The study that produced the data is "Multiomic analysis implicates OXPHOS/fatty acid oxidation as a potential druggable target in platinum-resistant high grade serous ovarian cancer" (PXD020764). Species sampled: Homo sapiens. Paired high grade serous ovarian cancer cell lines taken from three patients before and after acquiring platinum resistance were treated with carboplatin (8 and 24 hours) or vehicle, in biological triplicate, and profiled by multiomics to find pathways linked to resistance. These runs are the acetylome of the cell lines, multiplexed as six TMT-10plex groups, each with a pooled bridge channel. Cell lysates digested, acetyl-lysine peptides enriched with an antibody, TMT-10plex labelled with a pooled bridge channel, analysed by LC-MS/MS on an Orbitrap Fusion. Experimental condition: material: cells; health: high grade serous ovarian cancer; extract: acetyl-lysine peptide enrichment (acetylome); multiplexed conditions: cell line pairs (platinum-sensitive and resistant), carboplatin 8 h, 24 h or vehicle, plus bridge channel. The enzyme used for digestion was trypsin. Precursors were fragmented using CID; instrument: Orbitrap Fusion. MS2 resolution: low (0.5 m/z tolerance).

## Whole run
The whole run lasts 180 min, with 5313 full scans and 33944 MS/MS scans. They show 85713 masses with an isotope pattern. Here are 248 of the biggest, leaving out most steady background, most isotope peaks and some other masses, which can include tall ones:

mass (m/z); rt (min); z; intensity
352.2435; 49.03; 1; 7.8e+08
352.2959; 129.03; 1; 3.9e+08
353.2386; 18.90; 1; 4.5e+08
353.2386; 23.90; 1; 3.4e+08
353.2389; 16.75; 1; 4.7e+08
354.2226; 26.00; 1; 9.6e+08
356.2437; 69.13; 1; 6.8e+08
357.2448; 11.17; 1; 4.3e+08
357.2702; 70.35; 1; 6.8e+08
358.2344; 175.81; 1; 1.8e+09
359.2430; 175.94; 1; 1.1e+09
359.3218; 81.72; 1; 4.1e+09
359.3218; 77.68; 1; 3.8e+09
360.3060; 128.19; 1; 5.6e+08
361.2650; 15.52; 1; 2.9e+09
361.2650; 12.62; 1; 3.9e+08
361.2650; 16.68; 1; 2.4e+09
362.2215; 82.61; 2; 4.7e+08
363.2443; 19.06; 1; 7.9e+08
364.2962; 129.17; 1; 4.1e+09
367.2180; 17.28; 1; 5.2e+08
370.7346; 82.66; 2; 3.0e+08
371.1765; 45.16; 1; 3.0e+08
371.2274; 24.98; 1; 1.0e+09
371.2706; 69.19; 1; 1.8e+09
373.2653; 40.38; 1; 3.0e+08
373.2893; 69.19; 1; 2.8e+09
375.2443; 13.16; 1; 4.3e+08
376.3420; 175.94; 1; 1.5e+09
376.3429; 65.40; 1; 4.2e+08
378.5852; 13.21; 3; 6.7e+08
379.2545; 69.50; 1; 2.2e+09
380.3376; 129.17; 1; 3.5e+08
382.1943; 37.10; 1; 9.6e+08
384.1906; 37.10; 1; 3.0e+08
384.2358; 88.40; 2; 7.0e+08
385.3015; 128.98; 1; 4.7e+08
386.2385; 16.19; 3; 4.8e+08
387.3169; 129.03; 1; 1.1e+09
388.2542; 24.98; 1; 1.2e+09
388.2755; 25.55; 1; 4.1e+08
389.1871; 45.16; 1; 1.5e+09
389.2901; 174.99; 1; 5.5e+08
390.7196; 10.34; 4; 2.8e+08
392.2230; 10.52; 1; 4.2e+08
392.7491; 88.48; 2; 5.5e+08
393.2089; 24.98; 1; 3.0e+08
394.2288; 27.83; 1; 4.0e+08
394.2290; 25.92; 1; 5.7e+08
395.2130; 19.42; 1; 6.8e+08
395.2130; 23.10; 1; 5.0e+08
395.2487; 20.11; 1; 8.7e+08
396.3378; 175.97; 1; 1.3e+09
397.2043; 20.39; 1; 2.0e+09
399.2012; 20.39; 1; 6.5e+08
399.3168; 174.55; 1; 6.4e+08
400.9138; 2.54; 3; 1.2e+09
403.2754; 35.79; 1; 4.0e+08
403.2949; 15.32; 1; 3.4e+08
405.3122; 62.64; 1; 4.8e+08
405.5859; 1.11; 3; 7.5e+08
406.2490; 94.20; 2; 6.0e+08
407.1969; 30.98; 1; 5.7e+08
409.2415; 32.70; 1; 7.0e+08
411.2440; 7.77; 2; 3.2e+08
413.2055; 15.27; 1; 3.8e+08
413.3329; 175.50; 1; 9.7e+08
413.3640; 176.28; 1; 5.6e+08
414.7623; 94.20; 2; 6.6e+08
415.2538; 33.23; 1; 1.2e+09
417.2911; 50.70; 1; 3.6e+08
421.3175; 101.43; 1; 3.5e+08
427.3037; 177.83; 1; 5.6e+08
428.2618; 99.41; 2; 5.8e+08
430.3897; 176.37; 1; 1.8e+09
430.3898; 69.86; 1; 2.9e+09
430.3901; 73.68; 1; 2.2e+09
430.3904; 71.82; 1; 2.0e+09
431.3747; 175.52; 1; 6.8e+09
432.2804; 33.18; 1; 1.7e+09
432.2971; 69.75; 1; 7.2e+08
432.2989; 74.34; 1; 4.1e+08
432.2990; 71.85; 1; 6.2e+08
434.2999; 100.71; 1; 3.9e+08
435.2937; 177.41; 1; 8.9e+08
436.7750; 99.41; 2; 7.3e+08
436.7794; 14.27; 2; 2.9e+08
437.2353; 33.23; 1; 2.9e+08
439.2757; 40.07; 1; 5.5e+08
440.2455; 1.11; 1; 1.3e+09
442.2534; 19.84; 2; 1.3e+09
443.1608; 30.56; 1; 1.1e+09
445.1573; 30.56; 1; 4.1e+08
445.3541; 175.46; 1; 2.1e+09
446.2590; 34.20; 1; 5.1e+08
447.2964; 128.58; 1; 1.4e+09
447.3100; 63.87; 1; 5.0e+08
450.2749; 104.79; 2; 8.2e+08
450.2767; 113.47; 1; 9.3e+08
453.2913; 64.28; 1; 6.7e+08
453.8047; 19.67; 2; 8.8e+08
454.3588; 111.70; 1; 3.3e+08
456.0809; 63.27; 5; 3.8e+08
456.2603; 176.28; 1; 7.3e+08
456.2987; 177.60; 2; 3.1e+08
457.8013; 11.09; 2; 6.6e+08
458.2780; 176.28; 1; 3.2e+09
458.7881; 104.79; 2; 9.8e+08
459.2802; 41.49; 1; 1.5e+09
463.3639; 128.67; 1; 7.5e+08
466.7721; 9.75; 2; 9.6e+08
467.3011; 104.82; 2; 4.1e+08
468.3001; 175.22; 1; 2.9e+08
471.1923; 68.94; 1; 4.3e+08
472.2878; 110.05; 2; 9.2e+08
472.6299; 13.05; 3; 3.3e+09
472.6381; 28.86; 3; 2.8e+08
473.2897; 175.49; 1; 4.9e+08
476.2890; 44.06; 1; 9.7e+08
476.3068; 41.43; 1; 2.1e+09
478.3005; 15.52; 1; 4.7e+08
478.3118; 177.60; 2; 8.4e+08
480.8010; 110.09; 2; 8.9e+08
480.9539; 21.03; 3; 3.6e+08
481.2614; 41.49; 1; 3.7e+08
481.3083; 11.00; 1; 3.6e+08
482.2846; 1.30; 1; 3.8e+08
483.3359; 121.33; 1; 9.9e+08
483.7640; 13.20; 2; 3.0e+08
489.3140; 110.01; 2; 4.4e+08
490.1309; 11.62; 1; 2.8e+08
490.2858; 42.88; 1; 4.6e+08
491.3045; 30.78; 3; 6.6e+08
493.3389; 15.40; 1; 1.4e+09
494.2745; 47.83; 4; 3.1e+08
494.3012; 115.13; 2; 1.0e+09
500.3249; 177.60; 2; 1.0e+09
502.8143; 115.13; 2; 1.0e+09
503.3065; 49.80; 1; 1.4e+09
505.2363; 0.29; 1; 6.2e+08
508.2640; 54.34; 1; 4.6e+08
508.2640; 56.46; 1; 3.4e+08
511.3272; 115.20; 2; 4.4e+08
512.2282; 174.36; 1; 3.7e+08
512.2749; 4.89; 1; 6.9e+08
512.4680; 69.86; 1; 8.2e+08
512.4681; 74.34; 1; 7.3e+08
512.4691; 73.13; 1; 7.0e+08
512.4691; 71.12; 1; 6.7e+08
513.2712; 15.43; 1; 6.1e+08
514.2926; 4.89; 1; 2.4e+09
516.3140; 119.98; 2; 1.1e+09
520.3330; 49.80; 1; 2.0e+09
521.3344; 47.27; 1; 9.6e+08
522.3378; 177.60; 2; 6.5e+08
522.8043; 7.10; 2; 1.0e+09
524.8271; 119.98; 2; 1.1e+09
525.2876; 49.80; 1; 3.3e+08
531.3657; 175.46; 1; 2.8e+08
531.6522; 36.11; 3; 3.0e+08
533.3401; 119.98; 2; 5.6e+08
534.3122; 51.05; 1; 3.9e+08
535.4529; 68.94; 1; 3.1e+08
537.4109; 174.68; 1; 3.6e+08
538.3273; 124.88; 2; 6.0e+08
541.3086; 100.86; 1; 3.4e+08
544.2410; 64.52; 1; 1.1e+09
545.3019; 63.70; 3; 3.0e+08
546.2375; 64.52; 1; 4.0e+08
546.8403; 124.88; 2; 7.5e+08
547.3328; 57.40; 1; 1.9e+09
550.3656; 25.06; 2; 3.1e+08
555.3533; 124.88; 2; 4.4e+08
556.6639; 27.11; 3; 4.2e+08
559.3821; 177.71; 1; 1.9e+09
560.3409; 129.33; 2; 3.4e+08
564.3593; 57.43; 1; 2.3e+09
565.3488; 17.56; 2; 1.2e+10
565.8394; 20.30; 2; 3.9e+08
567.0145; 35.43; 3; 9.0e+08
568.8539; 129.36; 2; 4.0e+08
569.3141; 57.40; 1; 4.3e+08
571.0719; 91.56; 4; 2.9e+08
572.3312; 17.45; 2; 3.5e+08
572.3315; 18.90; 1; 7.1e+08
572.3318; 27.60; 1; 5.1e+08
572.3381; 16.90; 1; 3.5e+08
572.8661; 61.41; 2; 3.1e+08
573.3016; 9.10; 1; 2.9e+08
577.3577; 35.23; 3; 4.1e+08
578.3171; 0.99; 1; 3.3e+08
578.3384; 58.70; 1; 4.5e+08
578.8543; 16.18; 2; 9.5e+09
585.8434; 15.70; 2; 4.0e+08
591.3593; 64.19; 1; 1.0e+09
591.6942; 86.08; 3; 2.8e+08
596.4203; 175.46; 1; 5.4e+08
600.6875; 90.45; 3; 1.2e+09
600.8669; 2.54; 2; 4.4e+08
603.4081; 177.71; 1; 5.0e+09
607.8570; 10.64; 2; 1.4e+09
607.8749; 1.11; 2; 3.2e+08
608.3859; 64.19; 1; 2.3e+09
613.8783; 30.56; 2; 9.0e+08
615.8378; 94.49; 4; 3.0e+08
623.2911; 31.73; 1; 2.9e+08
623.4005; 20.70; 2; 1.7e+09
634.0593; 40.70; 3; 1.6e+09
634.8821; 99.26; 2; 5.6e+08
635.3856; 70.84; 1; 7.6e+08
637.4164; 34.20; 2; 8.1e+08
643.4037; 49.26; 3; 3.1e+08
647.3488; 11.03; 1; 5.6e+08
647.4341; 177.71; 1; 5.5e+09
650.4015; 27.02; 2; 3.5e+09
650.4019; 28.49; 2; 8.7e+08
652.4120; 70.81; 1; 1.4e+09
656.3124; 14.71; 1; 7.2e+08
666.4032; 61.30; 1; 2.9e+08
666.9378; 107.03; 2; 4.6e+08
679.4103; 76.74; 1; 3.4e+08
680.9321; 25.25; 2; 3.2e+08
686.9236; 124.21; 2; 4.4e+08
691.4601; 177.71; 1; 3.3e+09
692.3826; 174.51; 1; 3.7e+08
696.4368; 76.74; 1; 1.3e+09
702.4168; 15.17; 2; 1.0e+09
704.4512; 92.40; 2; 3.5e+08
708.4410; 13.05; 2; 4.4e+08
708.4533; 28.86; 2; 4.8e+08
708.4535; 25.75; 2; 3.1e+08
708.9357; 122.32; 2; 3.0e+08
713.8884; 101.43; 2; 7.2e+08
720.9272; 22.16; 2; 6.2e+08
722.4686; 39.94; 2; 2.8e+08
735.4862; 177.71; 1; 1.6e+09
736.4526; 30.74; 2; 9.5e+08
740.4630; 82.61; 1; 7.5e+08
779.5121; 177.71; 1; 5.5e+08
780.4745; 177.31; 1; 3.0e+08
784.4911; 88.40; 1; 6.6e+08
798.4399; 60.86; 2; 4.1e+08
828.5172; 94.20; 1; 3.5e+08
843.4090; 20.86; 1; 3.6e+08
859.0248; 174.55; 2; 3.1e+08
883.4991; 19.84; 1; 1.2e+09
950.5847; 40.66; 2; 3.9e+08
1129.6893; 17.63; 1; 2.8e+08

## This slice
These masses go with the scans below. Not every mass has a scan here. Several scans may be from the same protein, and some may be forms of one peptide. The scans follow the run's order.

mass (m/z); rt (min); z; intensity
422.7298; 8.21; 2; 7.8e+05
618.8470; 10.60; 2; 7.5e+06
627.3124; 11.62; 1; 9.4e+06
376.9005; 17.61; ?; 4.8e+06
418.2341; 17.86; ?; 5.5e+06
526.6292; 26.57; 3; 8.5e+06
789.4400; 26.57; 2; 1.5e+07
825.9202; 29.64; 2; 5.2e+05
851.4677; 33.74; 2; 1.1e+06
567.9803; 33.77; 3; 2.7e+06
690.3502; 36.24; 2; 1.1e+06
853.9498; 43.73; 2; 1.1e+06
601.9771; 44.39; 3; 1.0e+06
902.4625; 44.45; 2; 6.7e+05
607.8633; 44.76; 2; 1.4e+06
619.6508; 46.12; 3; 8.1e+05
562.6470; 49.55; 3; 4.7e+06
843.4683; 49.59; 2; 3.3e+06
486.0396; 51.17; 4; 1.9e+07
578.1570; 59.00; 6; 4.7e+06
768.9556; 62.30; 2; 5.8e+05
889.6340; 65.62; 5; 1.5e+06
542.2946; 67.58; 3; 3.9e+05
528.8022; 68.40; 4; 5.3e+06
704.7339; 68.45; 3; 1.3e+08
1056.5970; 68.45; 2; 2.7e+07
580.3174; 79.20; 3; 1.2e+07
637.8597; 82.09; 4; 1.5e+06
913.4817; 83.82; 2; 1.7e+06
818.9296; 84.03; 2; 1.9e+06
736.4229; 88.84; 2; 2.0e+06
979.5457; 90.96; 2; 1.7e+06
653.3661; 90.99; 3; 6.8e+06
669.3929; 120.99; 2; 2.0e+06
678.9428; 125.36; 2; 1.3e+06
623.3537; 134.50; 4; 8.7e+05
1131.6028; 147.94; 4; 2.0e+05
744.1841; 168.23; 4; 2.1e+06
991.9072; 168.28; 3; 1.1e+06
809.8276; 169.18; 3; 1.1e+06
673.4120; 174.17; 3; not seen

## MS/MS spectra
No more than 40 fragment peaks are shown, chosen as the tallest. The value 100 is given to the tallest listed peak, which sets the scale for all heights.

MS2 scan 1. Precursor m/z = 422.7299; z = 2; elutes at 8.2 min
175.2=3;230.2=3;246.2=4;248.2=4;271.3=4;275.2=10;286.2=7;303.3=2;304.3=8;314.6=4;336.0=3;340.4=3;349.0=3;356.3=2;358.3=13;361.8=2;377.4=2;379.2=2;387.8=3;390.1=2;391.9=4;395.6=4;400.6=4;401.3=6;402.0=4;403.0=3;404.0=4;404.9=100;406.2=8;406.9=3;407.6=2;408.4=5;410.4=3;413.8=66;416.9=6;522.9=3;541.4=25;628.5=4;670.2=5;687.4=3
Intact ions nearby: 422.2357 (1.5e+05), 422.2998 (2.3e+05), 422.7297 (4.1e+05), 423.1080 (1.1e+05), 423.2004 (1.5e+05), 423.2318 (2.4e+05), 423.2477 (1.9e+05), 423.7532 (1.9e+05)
Suggested sequence: (ac)-SSSPVK(ac)R
Estimated probability: 98%
What each peak is: 175.2 y1 | 286.2 b3-H2O | 304.3 b3 | 358.3 y6++ | 401.3 b4 | 413.8 prec-H2O++ | 541.4 y4 | 628.5 y5

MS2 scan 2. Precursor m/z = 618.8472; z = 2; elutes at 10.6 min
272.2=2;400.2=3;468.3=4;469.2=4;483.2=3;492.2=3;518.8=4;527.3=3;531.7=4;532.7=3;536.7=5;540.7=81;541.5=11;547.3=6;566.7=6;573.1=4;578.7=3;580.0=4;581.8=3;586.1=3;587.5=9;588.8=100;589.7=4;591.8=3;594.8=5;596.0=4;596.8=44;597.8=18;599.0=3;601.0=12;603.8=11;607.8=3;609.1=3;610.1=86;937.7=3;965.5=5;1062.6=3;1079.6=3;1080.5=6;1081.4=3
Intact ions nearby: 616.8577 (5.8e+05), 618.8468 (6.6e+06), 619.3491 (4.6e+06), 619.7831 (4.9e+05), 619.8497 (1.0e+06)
Suggested sequence: unidentified

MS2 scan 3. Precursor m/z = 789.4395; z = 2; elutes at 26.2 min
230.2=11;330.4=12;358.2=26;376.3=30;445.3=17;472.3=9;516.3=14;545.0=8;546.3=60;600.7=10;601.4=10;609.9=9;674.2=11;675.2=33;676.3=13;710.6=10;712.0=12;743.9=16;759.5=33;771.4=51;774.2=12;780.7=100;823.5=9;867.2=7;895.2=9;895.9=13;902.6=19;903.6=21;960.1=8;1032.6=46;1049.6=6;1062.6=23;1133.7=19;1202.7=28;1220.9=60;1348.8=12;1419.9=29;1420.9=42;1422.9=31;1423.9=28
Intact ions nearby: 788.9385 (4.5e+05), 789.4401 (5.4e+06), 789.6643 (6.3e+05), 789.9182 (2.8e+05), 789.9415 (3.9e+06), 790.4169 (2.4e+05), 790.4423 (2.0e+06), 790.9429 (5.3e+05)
Suggested sequence: (tmt)-QSAC(cam)NLEK(ac)K(tmt)
Estimated probability: 99%
What each peak is: 358.2 b1 | 376.3 y1 | 445.3 b2 | 516.3 b3 | 546.3 y2 | 675.2 y3 | 780.7 prec-H2O++ | 902.6 y5 | 903.6 b6 | 1032.6 b7 | 1062.6 y6 | 1133.7 y7 | 1202.7 b8 | 1220.9 y8

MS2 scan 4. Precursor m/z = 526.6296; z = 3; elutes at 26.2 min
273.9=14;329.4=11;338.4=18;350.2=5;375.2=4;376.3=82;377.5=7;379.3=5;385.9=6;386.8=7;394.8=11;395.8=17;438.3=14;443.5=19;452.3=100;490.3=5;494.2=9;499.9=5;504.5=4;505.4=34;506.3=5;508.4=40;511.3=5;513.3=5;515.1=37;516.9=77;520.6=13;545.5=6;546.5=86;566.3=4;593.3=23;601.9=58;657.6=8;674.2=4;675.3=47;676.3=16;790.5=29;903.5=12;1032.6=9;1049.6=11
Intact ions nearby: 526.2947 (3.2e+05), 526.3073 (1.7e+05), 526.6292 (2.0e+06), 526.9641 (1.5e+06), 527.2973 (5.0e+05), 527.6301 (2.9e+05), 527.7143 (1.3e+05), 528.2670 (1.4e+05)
The same neutral mass as scan 3, in a different charge state and at about the same time. The peaks in common include scan 3's b6, b7, y1, y2 and y3.
Suggested sequence: (tmt)-QSAC(cam)NLEK(ac)K(tmt)
Estimated probability: 99%
What each peak is: 273.9 y2++ | 338.4 y3++ | 376.3 y1 | 377.5 y1 isotope | 385.9 y4-H2O++ | 394.8 y4++ | 395.8 b5++ | 516.9 b7++ | 546.5 y2 | 593.3 b8-H2O++ or b8-NH3++ | 601.9 b8++ | 657.6 y3-H2O | 675.3 y3 | 790.5 b5 | 903.5 b6 | 1032.6 b7

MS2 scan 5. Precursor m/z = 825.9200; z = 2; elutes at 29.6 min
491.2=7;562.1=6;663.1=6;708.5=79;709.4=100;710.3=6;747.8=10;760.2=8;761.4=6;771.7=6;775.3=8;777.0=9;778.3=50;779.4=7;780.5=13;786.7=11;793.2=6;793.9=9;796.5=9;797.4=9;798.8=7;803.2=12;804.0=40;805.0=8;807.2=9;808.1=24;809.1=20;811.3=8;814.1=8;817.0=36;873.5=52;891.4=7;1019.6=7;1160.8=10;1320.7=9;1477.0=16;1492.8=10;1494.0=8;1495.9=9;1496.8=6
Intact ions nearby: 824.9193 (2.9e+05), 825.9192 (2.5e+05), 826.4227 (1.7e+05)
Suggested sequence: (tmt)-TC(cam)ATDLQTK(ac)ADR
Estimated probability: 99%
What each peak is: 491.2 b2 | 562.1 b3 | 778.3 b5 | 779.4 b5 isotope | 817.0 prec-H2O++ | 873.5 y7 | 891.4 b6 | 1019.6 b7 | 1160.8 y10 | 1320.7 y11 | 1477.0 b11

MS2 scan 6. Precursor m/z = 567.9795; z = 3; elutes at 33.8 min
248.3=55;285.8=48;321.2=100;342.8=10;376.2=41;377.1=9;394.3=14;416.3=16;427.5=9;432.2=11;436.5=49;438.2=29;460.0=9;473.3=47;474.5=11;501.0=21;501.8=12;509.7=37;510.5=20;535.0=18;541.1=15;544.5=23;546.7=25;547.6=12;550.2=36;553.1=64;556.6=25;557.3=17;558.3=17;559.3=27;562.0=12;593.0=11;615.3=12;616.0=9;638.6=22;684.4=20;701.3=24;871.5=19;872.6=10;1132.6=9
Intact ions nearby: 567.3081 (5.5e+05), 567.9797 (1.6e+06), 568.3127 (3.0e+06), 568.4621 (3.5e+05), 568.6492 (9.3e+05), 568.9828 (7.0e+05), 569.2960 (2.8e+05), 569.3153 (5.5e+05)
Suggested sequence: (tmt)-DDIQK(ac)M(ox)NPPK(tmt)
Estimated probability: 99%
What each peak is: 285.8 y3++ | 342.8 y4++ | 376.2 y1 | 377.1 y1 isotope | 416.3 y5++ | 432.2 a2 | 436.5 b5++ | 473.3 y2 | 509.7 b6++ | 558.3 b7-NH3++ or b7-H2O++ | 562.0 prec-H2O+++ | 615.3 b8++ | 684.4 y4 | 701.3 b4 | 871.5 b5 | 872.6 b5 isotope | 1132.6 b7

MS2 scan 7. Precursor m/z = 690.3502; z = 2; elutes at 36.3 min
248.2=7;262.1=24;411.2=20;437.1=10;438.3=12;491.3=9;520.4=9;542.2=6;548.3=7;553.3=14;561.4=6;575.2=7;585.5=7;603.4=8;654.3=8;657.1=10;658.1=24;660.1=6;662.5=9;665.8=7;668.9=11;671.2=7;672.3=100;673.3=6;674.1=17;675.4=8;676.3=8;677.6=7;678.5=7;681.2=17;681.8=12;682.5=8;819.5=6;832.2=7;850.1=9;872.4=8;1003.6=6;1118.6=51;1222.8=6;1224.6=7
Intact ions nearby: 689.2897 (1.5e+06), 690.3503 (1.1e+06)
Suggested sequence: (tmt)-GGFGPGK(ac)MDSR
Estimated probability: 99%
What each peak is: 262.1 y2 | 491.3 b3 | 520.4 a4 | 548.3 b4 | 603.4 b10++ | 681.2 prec-H2O++ | 832.2 y7 | 1003.6 b8 | 1118.6 b9

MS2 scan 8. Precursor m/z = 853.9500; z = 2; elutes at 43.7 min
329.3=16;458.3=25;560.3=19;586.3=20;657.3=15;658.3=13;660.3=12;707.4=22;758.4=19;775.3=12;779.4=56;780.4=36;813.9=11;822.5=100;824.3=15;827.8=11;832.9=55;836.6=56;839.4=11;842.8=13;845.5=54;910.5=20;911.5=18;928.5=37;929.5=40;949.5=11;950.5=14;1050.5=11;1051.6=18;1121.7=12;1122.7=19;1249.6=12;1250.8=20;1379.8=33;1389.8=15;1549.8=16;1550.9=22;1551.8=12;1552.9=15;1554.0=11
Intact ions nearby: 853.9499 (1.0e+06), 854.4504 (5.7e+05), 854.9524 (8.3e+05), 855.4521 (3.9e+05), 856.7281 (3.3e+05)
Suggested sequence: (tmt)-VEQATK(ac)PSFESGR
Estimated probability: 99%
What each peak is: 329.3 b1 | 458.3 b2 | 586.3 b3 | 657.3 b4 | 758.4 b5 | 779.4 y7 | 780.4 y7 isotope | 910.5 b6-H2O | 928.5 b6 | 949.5 y8 | 1050.5 y9 | 1121.7 y10 | 1249.6 y11

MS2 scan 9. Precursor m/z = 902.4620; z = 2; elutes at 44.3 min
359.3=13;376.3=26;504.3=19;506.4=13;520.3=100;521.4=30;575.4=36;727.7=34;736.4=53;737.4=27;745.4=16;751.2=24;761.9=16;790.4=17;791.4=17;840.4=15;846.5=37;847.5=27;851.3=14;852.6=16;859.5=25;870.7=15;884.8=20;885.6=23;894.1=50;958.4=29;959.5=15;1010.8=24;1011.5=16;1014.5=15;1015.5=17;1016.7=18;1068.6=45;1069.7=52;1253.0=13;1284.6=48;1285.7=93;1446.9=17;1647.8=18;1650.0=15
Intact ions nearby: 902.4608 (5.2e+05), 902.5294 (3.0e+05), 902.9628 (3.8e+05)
Suggested sequence: (tmt)-EFNK(ac)YDTDGSK(tmt)
Estimated probability: 99%
What each peak is: 359.3 b1 or y1-NH3 | 376.3 y1 | 506.4 b2 | 520.3 y3 | 521.4 y3 isotope | 736.4 y5 | 737.4 y5 isotope | 790.4 b4 | 851.3 y6 | 1014.5 y7 | 1068.6 b6 | 1284.6 b8

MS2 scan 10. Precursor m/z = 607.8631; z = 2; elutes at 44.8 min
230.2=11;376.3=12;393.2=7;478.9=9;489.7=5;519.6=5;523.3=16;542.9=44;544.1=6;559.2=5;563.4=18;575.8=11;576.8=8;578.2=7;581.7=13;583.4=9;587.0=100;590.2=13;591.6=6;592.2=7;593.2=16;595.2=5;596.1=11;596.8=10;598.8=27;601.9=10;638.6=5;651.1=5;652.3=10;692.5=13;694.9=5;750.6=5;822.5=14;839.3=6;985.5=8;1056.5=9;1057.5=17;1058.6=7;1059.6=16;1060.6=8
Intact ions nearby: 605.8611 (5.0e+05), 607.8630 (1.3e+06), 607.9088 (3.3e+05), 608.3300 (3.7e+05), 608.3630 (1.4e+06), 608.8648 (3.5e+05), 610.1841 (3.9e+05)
Suggested sequence: not identified

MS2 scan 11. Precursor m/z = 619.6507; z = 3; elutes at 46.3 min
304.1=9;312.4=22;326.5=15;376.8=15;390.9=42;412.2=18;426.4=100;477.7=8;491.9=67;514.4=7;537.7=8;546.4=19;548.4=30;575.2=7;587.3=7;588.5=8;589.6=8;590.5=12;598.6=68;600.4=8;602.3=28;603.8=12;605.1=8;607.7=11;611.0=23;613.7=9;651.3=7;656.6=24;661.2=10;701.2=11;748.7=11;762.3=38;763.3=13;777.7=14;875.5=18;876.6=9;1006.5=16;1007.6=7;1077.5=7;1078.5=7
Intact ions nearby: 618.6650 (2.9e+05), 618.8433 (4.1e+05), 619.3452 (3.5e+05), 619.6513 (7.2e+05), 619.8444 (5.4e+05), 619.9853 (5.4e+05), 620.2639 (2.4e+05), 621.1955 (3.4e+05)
Suggested sequence: (tmt)-NK(ac)HEAMITDLEER
Estimated probability: 99%
What each peak is: 304.1 y2 | 326.5 b3++ | 390.9 b4++ | 426.4 b5++ | 491.9 b6++ | 514.4 b2 | 546.4 y4 | 548.4 b7++ | 598.6 b8++ | 603.8 y10++ | 613.7 prec-H2O+++ | 651.3 b3 | 656.6 b9++ | 661.2 y5 | 762.3 y6 | 763.3 y6 isotope | 777.7 b11++ | 875.5 y7 | 876.6 y7 isotope | 1006.5 y8 | 1007.6 y8 isotope | 1077.5 y9 | 1078.5 b7-NH3

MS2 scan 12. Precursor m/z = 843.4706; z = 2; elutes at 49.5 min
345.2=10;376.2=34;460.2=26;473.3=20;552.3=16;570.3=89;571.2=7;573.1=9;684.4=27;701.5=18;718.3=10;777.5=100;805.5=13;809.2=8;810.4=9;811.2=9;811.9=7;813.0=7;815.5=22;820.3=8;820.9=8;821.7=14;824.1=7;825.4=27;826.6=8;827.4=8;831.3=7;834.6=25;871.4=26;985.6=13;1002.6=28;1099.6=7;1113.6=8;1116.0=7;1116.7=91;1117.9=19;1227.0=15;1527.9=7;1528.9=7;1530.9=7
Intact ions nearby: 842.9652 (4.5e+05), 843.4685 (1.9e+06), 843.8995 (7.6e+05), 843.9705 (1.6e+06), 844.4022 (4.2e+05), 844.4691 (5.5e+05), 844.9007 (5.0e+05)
Compared with scan 6, this peptide measures about 15.99 Da lighter. Recurring here: scan 6's b4, b5, y1, y2 and y4. Moved by the same mass: scan 6's b7 to 1116.7.
Suggested sequence: (tmt)-DDIQK(ac)MNPPK(tmt)
Estimated probability: 99%
What each peak is: 345.2 b1 | 376.2 y1 | 460.2 b2 | 473.3 y2 | 552.3 y3-H2O | 570.3 y3 | 571.2 y3 isotope | 684.4 y4 | 701.5 b4 | 815.5 y5 | 834.6 prec-H2O++ | 871.4 b5 | 985.6 y6 | 1002.6 b6 | 1099.6 b7-NH3 | 1113.6 y7 | 1116.7 b7

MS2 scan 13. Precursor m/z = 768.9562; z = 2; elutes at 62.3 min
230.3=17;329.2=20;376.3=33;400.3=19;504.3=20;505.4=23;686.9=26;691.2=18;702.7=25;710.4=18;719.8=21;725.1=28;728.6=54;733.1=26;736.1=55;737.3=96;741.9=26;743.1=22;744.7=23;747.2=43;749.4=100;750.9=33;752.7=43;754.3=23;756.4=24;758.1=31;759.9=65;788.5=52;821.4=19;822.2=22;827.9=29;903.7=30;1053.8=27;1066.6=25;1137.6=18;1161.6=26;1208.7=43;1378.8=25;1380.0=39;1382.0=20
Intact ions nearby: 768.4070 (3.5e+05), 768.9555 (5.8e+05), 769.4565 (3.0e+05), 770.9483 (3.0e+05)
Suggested sequence: (tmt)-VAAYDK(ac)LEK(tmt)
Estimated probability: 99%
What each peak is: 329.2 b1 | 376.3 y1 | 400.3 b2 | 505.4 y2 | 749.4 b5 | 759.9 prec-H2O++ | 788.5 y4 | 903.7 y5 | 1066.6 y6 | 1137.6 y7 | 1161.6 b8 | 1208.7 y8

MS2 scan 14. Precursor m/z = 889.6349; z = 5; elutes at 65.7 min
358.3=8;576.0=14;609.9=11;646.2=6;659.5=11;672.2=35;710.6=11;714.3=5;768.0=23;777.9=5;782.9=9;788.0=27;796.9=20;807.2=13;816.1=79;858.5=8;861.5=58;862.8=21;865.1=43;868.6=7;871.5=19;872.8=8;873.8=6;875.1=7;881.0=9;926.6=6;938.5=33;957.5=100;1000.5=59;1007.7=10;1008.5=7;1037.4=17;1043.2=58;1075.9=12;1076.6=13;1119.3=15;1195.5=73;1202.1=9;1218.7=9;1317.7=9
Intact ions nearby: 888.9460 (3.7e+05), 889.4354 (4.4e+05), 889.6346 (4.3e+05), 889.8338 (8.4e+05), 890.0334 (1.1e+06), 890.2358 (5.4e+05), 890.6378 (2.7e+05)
Suggested sequence: no peptide assigned

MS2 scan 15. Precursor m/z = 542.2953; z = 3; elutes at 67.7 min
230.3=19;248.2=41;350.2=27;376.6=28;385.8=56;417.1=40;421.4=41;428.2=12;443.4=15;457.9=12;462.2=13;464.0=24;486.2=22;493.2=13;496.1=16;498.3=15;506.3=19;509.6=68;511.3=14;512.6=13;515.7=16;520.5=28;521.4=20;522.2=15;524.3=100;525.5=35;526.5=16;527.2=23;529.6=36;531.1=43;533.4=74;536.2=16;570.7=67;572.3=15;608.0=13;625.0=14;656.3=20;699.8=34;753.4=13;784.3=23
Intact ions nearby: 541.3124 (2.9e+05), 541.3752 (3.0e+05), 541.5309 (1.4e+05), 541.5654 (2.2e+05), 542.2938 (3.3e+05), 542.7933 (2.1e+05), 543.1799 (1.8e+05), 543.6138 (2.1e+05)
Suggested sequence: (tmt)-DLIQAAQK(ac)QMAH
Estimated probability: 99%
What each peak is: 421.4 b6++ | 428.2 y7++ | 464.0 y8++ | 486.2 y4 | 570.7 b8++ | 656.3 y5 | 699.8 b10++ | 753.4 b5-NH3 | 784.3 y6

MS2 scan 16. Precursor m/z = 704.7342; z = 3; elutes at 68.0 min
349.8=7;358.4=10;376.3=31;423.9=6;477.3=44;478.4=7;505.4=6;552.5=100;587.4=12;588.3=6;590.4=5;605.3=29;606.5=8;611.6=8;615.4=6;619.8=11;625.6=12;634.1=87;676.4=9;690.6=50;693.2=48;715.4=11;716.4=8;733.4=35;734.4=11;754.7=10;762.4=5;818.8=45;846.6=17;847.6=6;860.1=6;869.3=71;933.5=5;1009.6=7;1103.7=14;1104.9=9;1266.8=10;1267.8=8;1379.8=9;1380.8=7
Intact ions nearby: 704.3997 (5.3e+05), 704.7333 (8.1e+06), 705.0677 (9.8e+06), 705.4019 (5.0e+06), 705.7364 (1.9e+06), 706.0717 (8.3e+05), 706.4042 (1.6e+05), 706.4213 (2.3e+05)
Suggested sequence: (tmt)-GVTQFGNK(ac)YIQQTK(tmt)
Estimated probability: 99%
What each peak is: 376.3 y1 | 423.9 y5++ | 477.3 y2 | 478.4 y2 isotope | 505.4 y6++ | 552.5 b8++ | 587.4 y3-H2O or a4 | 590.4 y7++ | 605.3 y3 | 606.5 y3 isotope | 615.4 b4 | 634.1 b9++ | 676.4 y9++ | 690.6 b10++ | 715.4 y4-H2O | 733.4 y4 | 734.4 y4 isotope | 754.7 b11++ | 762.4 b5 | 818.8 b12++ | 846.6 y5 | 847.6 y5 isotope | 860.1 b13-H2O++ | 869.3 b13++ | 933.5 b7 | 1009.6 y6 | 1103.7 b8 | 1104.9 b8 isotope | 1266.8 b9 | 1267.8 b9 isotope | 1379.8 b10 | 1380.8 b10 isotope

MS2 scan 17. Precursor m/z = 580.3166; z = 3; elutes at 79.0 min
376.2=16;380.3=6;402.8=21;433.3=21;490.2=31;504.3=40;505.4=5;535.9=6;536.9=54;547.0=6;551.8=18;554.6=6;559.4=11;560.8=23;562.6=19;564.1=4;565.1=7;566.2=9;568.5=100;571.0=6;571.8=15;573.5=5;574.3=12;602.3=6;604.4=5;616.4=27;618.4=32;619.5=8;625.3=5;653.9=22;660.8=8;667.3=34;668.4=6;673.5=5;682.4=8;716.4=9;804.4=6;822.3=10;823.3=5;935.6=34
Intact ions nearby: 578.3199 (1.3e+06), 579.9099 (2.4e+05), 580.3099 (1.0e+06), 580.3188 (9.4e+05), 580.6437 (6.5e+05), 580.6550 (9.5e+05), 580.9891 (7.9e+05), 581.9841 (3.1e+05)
Suggested sequence: no peptide assigned

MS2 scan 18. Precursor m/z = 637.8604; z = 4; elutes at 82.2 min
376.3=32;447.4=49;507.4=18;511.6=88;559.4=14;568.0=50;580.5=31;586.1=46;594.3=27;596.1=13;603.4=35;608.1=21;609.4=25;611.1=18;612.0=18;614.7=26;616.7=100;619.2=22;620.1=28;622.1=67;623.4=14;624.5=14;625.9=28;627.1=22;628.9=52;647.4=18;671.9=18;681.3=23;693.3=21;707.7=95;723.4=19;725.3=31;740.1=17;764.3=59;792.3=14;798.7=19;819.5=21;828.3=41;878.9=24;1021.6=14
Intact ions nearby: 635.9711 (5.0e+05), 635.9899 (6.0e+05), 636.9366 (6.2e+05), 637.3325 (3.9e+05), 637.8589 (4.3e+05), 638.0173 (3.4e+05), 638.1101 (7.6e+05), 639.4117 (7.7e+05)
Suggested sequence: (tmt)-HNLEK(ac)QIATLHAQVADMK(tmt) selected as M+1
Estimated probability: 99%
What each peak is: 376.3 y1 | 447.4 b5++ | 507.4 y2 | 511.6 b6++ | 568.0 b7++ | 586.1 b13+++ | 594.3 b3 | 603.4 b8++ | 619.2 b14+++ | 671.9 y10++ | 681.3 b16+++ | 693.3 y4 | 707.7 y11++ | 723.4 b4 | 764.3 y12++ | 792.3 y5 | 828.3 y13++ | 878.9 b13++ | 1021.6 b6

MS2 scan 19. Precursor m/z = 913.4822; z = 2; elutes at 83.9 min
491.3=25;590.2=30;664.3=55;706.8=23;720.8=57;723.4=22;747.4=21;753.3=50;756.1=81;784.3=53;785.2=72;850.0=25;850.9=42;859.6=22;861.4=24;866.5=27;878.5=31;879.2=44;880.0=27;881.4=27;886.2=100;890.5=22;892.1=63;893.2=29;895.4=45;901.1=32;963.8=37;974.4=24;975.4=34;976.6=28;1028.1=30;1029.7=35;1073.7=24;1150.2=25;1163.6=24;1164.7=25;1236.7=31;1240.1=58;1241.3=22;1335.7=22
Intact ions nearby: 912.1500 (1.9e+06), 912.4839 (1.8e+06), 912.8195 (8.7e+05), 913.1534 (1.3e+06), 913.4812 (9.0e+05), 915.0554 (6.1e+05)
Suggested sequence: (ac)-AQQAADK(ac)YLYVDK(tmt)
Estimated probability: 90%
What each peak is: 491.3 y2 | 590.2 y3 | 753.3 y4 | 866.5 y5 | 1029.7 y6 | 1073.7 b9 | 1236.7 b10 | 1335.7 b11

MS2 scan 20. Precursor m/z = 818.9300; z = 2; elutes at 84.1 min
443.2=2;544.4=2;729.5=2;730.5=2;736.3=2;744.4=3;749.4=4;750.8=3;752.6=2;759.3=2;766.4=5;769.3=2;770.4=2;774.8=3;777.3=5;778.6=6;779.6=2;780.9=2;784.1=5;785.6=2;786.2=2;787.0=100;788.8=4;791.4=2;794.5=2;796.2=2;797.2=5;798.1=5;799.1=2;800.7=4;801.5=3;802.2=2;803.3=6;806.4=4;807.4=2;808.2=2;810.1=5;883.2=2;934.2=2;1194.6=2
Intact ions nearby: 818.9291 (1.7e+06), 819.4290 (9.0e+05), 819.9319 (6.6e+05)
Suggested sequence: (tmt)-NVTWVM(ox)VNLC(cam)R
Estimated probability: 90%
What each peak is: 730.5 b4 | 791.4 y6-NH3 | 801.5 a5 | 810.1 prec-H2O++ | 1194.6 y9

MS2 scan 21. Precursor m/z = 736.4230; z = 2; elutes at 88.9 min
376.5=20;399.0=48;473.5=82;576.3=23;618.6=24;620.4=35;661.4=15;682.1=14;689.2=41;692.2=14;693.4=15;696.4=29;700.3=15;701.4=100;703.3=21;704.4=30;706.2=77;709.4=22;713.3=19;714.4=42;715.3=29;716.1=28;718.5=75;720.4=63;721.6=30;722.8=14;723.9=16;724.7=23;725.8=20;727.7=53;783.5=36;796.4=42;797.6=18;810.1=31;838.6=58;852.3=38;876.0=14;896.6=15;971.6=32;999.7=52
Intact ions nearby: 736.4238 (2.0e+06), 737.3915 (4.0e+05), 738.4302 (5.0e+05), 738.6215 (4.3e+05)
Suggested sequence: (tmt)-TMNIYFPK(tmt)
Estimated probability: 99%
What each peak is: 376.5 y1 | 473.5 y2 | 576.3 b3 | 620.4 y3 | 661.4 a4 | 689.2 b4 | 727.7 prec-H2O++ | 783.5 y4 | 852.3 b5 | 896.6 y5 | 999.7 b6

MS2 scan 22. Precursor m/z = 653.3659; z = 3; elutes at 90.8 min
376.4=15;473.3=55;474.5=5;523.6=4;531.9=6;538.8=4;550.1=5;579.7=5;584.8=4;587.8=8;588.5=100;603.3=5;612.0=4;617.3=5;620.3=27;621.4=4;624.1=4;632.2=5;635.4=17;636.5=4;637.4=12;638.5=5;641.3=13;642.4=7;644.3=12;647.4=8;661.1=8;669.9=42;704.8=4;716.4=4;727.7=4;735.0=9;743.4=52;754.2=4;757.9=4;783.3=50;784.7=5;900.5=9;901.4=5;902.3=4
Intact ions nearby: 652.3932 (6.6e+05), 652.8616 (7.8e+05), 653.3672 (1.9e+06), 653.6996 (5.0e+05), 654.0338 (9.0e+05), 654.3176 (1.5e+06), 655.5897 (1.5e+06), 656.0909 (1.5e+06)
Relative to scan 21, the neutral mass is about 486.24 Da heavier. Recurring here: that scan's y1, y2, y3 and y4.
Suggested sequence: (tmt)-SAASK(ac)TMNIYFPK(tmt)
Estimated probability: 99%
What each peak is: 376.4 y1 | 473.3 y2 | 474.5 y2 isotope | 531.9 b8++ | 588.5 b9++ | 603.3 y3-NH3 | 620.3 y3 | 621.4 y3 isotope | 647.4 prec-H2O+++ | 669.9 b10++ | 716.4 b5 | 743.4 b11++ | 783.3 y4

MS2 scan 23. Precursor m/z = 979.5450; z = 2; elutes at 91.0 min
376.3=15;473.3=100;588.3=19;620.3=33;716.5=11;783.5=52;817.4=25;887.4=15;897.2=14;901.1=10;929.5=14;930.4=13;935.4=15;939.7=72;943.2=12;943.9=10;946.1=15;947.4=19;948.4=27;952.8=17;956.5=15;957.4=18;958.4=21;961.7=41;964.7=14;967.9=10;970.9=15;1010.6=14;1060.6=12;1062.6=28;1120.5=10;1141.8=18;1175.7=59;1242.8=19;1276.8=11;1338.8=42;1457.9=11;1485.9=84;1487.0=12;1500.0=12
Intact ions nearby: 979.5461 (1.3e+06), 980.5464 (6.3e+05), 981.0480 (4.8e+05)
The same neutral mass as scan 22, at another charge and at about the same time. Recurring here: that scan's b5, y1, y2, y3 and y4.
Suggested sequence: (tmt)-SAASK(ac)TMNIYFPK(tmt)
Estimated probability: 99%
What each peak is: 376.3 y1 | 473.3 y2 | 620.3 y3 | 716.5 b5 | 783.5 y4 | 817.4 b6 | 970.9 prec-H2O++ | 1010.6 y6 | 1062.6 b8 | 1141.8 y7 | 1175.7 b9 | 1242.8 y8 | 1338.8 b10 | 1485.9 b11 | 1487.0 b11 isotope | 1500.0 y10

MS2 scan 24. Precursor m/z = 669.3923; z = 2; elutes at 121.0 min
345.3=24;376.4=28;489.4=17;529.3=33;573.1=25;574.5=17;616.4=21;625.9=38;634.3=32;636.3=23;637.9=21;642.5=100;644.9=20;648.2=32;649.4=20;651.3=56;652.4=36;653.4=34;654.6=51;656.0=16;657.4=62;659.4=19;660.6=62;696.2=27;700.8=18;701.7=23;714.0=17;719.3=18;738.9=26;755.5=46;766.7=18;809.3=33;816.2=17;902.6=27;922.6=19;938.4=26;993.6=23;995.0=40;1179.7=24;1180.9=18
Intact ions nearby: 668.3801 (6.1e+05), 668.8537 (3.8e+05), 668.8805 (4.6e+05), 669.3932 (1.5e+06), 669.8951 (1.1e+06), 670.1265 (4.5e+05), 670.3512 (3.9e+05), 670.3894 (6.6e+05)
Suggested sequence: (tmt)-DALILFFNR
Estimated probability: 99%
What each peak is: 345.3 b1 | 529.3 b3 | 642.5 b4 | 660.6 prec-H2O++ | 696.2 y5 | 755.5 b5 | 809.3 y6 | 902.6 b6 | 922.6 y7 | 993.6 y8

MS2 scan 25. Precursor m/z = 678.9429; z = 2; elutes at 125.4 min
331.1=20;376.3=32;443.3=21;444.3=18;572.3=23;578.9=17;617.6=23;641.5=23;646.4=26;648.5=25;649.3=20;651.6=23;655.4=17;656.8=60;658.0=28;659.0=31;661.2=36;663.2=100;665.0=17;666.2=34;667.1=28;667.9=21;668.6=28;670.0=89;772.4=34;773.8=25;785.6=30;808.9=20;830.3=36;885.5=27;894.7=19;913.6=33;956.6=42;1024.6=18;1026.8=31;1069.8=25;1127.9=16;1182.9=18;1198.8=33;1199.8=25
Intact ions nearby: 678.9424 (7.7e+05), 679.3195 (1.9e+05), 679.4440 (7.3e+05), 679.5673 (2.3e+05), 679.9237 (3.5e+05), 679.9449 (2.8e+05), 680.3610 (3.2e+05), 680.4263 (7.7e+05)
Suggested sequence: (tmt)-TIQSIIAIIR
Estimated probability: 99%
What each peak is: 331.1 b1 | 572.3 b3 | 641.5 b4-H2O | 670.0 prec-H2O++ | 772.4 b5 | 785.6 y7 | 885.5 b6 | 913.6 y8 | 956.6 b7 | 1026.8 y9 | 1069.8 b8 | 1182.9 b9

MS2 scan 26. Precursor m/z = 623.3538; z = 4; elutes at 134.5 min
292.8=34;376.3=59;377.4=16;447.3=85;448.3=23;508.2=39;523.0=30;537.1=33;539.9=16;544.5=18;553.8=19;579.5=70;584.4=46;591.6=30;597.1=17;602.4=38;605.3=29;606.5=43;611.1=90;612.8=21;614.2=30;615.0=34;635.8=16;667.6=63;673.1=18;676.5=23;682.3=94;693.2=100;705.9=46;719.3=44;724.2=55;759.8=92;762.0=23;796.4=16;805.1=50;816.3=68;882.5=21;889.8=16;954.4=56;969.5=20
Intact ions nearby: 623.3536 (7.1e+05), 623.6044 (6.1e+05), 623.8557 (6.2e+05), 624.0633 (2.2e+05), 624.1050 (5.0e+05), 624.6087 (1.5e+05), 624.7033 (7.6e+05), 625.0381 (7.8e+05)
Suggested sequence: (tmt)-TFQLYSHNLIALFEHAK(tmt)
Estimated probability: 99%
What each peak is: 292.8 y3++ | 376.3 y1 | 377.4 y1 isotope | 447.3 y2 | 448.3 y2 isotope | 508.2 y11+++ | 523.0 y7++ | 537.1 y12+++ | 553.8 b7++ | 579.5 y8++ | 584.4 y3 | 591.6 y13+++ | 611.1 b8++ | 635.8 y9++ | 667.6 b9++ | 682.3 b15+++ | 693.2 y10++ | 705.9 b16+++ | 719.3 b4 | 724.2 b10++ | 759.8 b11++ | 796.4 y12-NH3++ or y12-H2O++ | 805.1 y12++ | 816.3 b12++ | 882.5 b5 | 889.8 b13++ | 954.4 b14++ | 969.5 b6

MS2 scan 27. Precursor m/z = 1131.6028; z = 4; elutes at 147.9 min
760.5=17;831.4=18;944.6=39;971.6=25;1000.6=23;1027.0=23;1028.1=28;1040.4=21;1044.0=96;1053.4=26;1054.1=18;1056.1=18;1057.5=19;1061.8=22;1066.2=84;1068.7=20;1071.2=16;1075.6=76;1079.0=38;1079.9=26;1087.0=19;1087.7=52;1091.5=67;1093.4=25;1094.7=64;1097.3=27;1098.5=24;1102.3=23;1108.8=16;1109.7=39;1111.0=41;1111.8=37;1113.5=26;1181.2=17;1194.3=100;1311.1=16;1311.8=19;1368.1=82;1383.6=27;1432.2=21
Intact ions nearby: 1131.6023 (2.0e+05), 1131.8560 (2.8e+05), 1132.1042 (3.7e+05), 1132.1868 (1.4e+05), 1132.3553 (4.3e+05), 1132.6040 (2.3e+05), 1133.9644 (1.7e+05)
Suggested sequence: (tmt)-QQELTALYQMQHLQYQQFLIQQQYAQVLAQQQK(tmt)
Estimated probability: 90%
What each peak is: 760.5 y4 | 831.4 y5 | 944.6 y6 | 971.6 b14++ | 1053.4 b15++ | 1181.2 b17++ | 1311.1 b19++ | 1368.1 b20++ | 1432.2 b21++

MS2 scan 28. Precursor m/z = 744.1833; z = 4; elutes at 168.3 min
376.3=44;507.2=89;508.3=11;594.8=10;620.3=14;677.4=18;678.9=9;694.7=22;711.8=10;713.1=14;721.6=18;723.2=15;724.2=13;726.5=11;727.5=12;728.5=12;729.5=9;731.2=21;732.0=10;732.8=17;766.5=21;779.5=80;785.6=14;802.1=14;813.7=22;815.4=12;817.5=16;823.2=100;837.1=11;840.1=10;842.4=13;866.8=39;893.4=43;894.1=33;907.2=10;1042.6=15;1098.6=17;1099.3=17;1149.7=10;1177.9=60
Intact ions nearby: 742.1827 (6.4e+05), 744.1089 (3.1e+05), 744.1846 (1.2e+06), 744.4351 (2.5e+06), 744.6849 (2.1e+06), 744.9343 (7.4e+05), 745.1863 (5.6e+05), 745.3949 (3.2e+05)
Suggested sequence: (tmt)-YQNIWNINLQLRPSLITGIMK(tmt)
Estimated probability: 90%
What each peak is: 376.3 y1 | 507.2 y2 | 508.3 y2 isotope | 594.8 y9++ | 620.3 y3 | 677.4 y4 | 815.4 b11++ | 893.4 b12++ | 907.2 y14++ | 1098.6 b16++ | 1177.9 b18++

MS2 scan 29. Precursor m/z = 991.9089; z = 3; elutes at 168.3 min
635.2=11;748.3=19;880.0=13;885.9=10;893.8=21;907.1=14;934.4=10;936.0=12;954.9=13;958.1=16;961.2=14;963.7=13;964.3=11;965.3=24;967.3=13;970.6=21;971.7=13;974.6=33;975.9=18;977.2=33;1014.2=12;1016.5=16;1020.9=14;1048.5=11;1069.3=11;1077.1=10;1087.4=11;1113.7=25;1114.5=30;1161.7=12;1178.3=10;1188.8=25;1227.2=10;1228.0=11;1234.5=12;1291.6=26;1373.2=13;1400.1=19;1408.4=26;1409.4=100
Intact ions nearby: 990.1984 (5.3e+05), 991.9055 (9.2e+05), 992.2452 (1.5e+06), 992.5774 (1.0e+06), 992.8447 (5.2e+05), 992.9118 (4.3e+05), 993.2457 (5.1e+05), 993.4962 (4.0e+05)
Suggested sequence: (tmt)-YQNIWNINLQLRPSLITGIMK(tmt)
Estimated probability: 90%
What each peak is: 635.2 b3 | 748.3 b4 | 893.8 b12++ | 907.1 y14++ | 934.4 b5 | 963.7 y15++ | 1020.9 y16++ | 1048.5 b6 | 1113.7 y17++ | 1161.7 b7 | 1188.8 y9 | 1227.2 y19++ | 1234.5 b19++

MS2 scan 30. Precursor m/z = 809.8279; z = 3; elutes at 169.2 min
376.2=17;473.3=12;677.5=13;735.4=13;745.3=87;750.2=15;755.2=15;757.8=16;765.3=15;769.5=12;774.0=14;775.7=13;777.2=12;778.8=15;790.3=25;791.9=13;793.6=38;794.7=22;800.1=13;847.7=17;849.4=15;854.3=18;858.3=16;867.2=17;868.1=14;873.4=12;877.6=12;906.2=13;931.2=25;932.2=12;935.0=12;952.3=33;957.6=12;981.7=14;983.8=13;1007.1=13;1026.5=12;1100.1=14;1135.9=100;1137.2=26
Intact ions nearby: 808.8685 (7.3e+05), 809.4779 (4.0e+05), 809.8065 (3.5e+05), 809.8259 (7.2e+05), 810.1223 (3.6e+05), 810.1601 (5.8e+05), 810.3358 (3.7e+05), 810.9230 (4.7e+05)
Suggested sequence: (tmt)-WFTETSIILFLNK(tmt)K(tmt)
Estimated probability: 90%
What each peak is: 376.2 y1 | 793.6 b4 | 794.7 b4 isotope | 847.7 y3 | 981.7 b6 | 1007.1 y13++

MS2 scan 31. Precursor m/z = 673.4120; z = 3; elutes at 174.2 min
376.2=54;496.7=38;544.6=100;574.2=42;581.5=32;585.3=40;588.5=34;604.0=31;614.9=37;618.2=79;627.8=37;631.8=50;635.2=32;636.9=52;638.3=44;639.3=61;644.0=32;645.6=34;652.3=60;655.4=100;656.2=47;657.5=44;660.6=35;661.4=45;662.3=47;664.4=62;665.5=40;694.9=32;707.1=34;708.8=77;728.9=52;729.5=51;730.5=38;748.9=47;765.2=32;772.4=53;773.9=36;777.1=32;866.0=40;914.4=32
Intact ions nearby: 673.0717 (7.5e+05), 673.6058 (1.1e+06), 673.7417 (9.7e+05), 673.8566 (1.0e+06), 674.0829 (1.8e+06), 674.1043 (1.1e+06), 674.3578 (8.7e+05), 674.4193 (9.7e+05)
Suggested sequence: (tmt)-VVVYSNTIQSIIAIIR
Estimated probability: 60%
Other contenders: something unlisted, 40%
What each peak is: 585.3 y5 | 773.9 b12++ | 866.0 b14++

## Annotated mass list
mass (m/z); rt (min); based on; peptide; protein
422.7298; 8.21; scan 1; (ac)-SSSPVK(ac)R; TALDO1
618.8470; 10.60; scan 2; unlabelled; -
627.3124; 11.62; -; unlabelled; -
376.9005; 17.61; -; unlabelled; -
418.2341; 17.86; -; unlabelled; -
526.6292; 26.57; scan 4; (tmt)-QSAC(cam)NLEK(ac)K(tmt); MYH9
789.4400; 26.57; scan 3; (tmt)-QSAC(cam)NLEK(ac)K(tmt); MYH9
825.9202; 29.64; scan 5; (tmt)-TC(cam)ATDLQTK(ac)ADR; BPNT1
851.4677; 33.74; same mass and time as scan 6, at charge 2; (tmt)-DDIQK(ac)M(ox)NPPK(tmt); MYH9 (or a close relative)
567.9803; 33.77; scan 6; (tmt)-DDIQK(ac)M(ox)NPPK(tmt); MYH9 (or a close relative)
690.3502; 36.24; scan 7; (tmt)-GGFGPGK(ac)MDSR; FUS
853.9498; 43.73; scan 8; (tmt)-VEQATK(ac)PSFESGR; RBMX
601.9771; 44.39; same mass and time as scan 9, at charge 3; (tmt)-EFNK(ac)YDTDGSK(tmt); ACTR3
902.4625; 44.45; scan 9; (tmt)-EFNK(ac)YDTDGSK(tmt); ACTR3
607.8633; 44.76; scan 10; unlabelled; -
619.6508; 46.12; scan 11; (tmt)-NK(ac)HEAMITDLEER; MYH9
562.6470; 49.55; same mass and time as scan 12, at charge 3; (tmt)-DDIQK(ac)MNPPK(tmt); MYH9 (or a close relative)
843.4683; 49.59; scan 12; (tmt)-DDIQK(ac)MNPPK(tmt); MYH9 (or a close relative)
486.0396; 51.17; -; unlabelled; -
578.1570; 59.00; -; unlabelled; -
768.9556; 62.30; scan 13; (tmt)-VAAYDK(ac)LEK(tmt); MYH9
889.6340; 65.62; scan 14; unlabelled; -
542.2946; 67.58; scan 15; (tmt)-DLIQAAQK(ac)QMAH; ASXL2
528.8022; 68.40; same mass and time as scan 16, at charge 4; (tmt)-GVTQFGNK(ac)YIQQTK(tmt); NUDT21
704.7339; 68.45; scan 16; (tmt)-GVTQFGNK(ac)YIQQTK(tmt); NUDT21
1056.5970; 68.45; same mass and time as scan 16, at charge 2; (tmt)-GVTQFGNK(ac)YIQQTK(tmt); NUDT21
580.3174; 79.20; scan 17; unlabelled; -
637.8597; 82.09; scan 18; (tmt)-HNLEK(ac)QIATLHAQVADMK(tmt) selected as M+1; MYH9
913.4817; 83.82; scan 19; (ac)-AQQAADK(ac)YLYVDK(tmt); MYH9
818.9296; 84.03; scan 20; (tmt)-NVTWVM(ox)VNLC(cam)R; KPNA4
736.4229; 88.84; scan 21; (tmt)-TMNIYFPK(tmt); PLAA
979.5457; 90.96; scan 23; (tmt)-SAASK(ac)TMNIYFPK(tmt); PLAA
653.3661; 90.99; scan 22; (tmt)-SAASK(ac)TMNIYFPK(tmt); PLAA
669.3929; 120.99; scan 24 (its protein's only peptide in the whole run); (tmt)-DALILFFNR; SMARCAL1 (rests on one peptide)
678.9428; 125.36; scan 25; (tmt)-TIQSIIAIIR; GNAI3 (or a close relative)
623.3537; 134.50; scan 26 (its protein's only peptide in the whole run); (tmt)-TFQLYSHNLIALFEHAK(tmt); MAP4K5 (rests on one peptide)
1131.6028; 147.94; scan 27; (tmt)-QQELTALYQMQHLQYQQFLIQQQYAQVLAQQQK(tmt); GIGYF2
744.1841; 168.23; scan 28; (tmt)-YQNIWNINLQLRPSLITGIMK(tmt); GSTK1
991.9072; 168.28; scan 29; (tmt)-YQNIWNINLQLRPSLITGIMK(tmt); GSTK1
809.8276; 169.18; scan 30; (tmt)-WFTETSIILFLNK(tmt)K(tmt); GNAI3
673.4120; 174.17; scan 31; (tmt)-VVVYSNTIQSIIAIIR (uncertain); GNAI3, if the peptide is right

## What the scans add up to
- Scans 3, 4, 6, 11, 12, 13, 18 and 19: 6 peptides of Myosin-9 (MYH9, P35579). These scans cover residues 2-14, 70-79, 1023-1035, 1353-1370, 1405-1413 and 1434-1442 of its 1960 residues. 1 of the peptides could also come from a close relative.
- Scans 21, 22 and 23: 2 peptides of Phospholipase A-2-activating protein (PLAA, Q9Y263). These scans cover residues 525-537 of its 795 residues.
- Scans 25 and 30: 2 peptides of Guanine nucleotide-binding protein G(i) subunit alpha-3 (GNAI3, P08754). These scans cover residues 77-86 and 258-271 of its 354 residues. 1 of the peptides could also come from a close relative. Scan 31 may belong here too.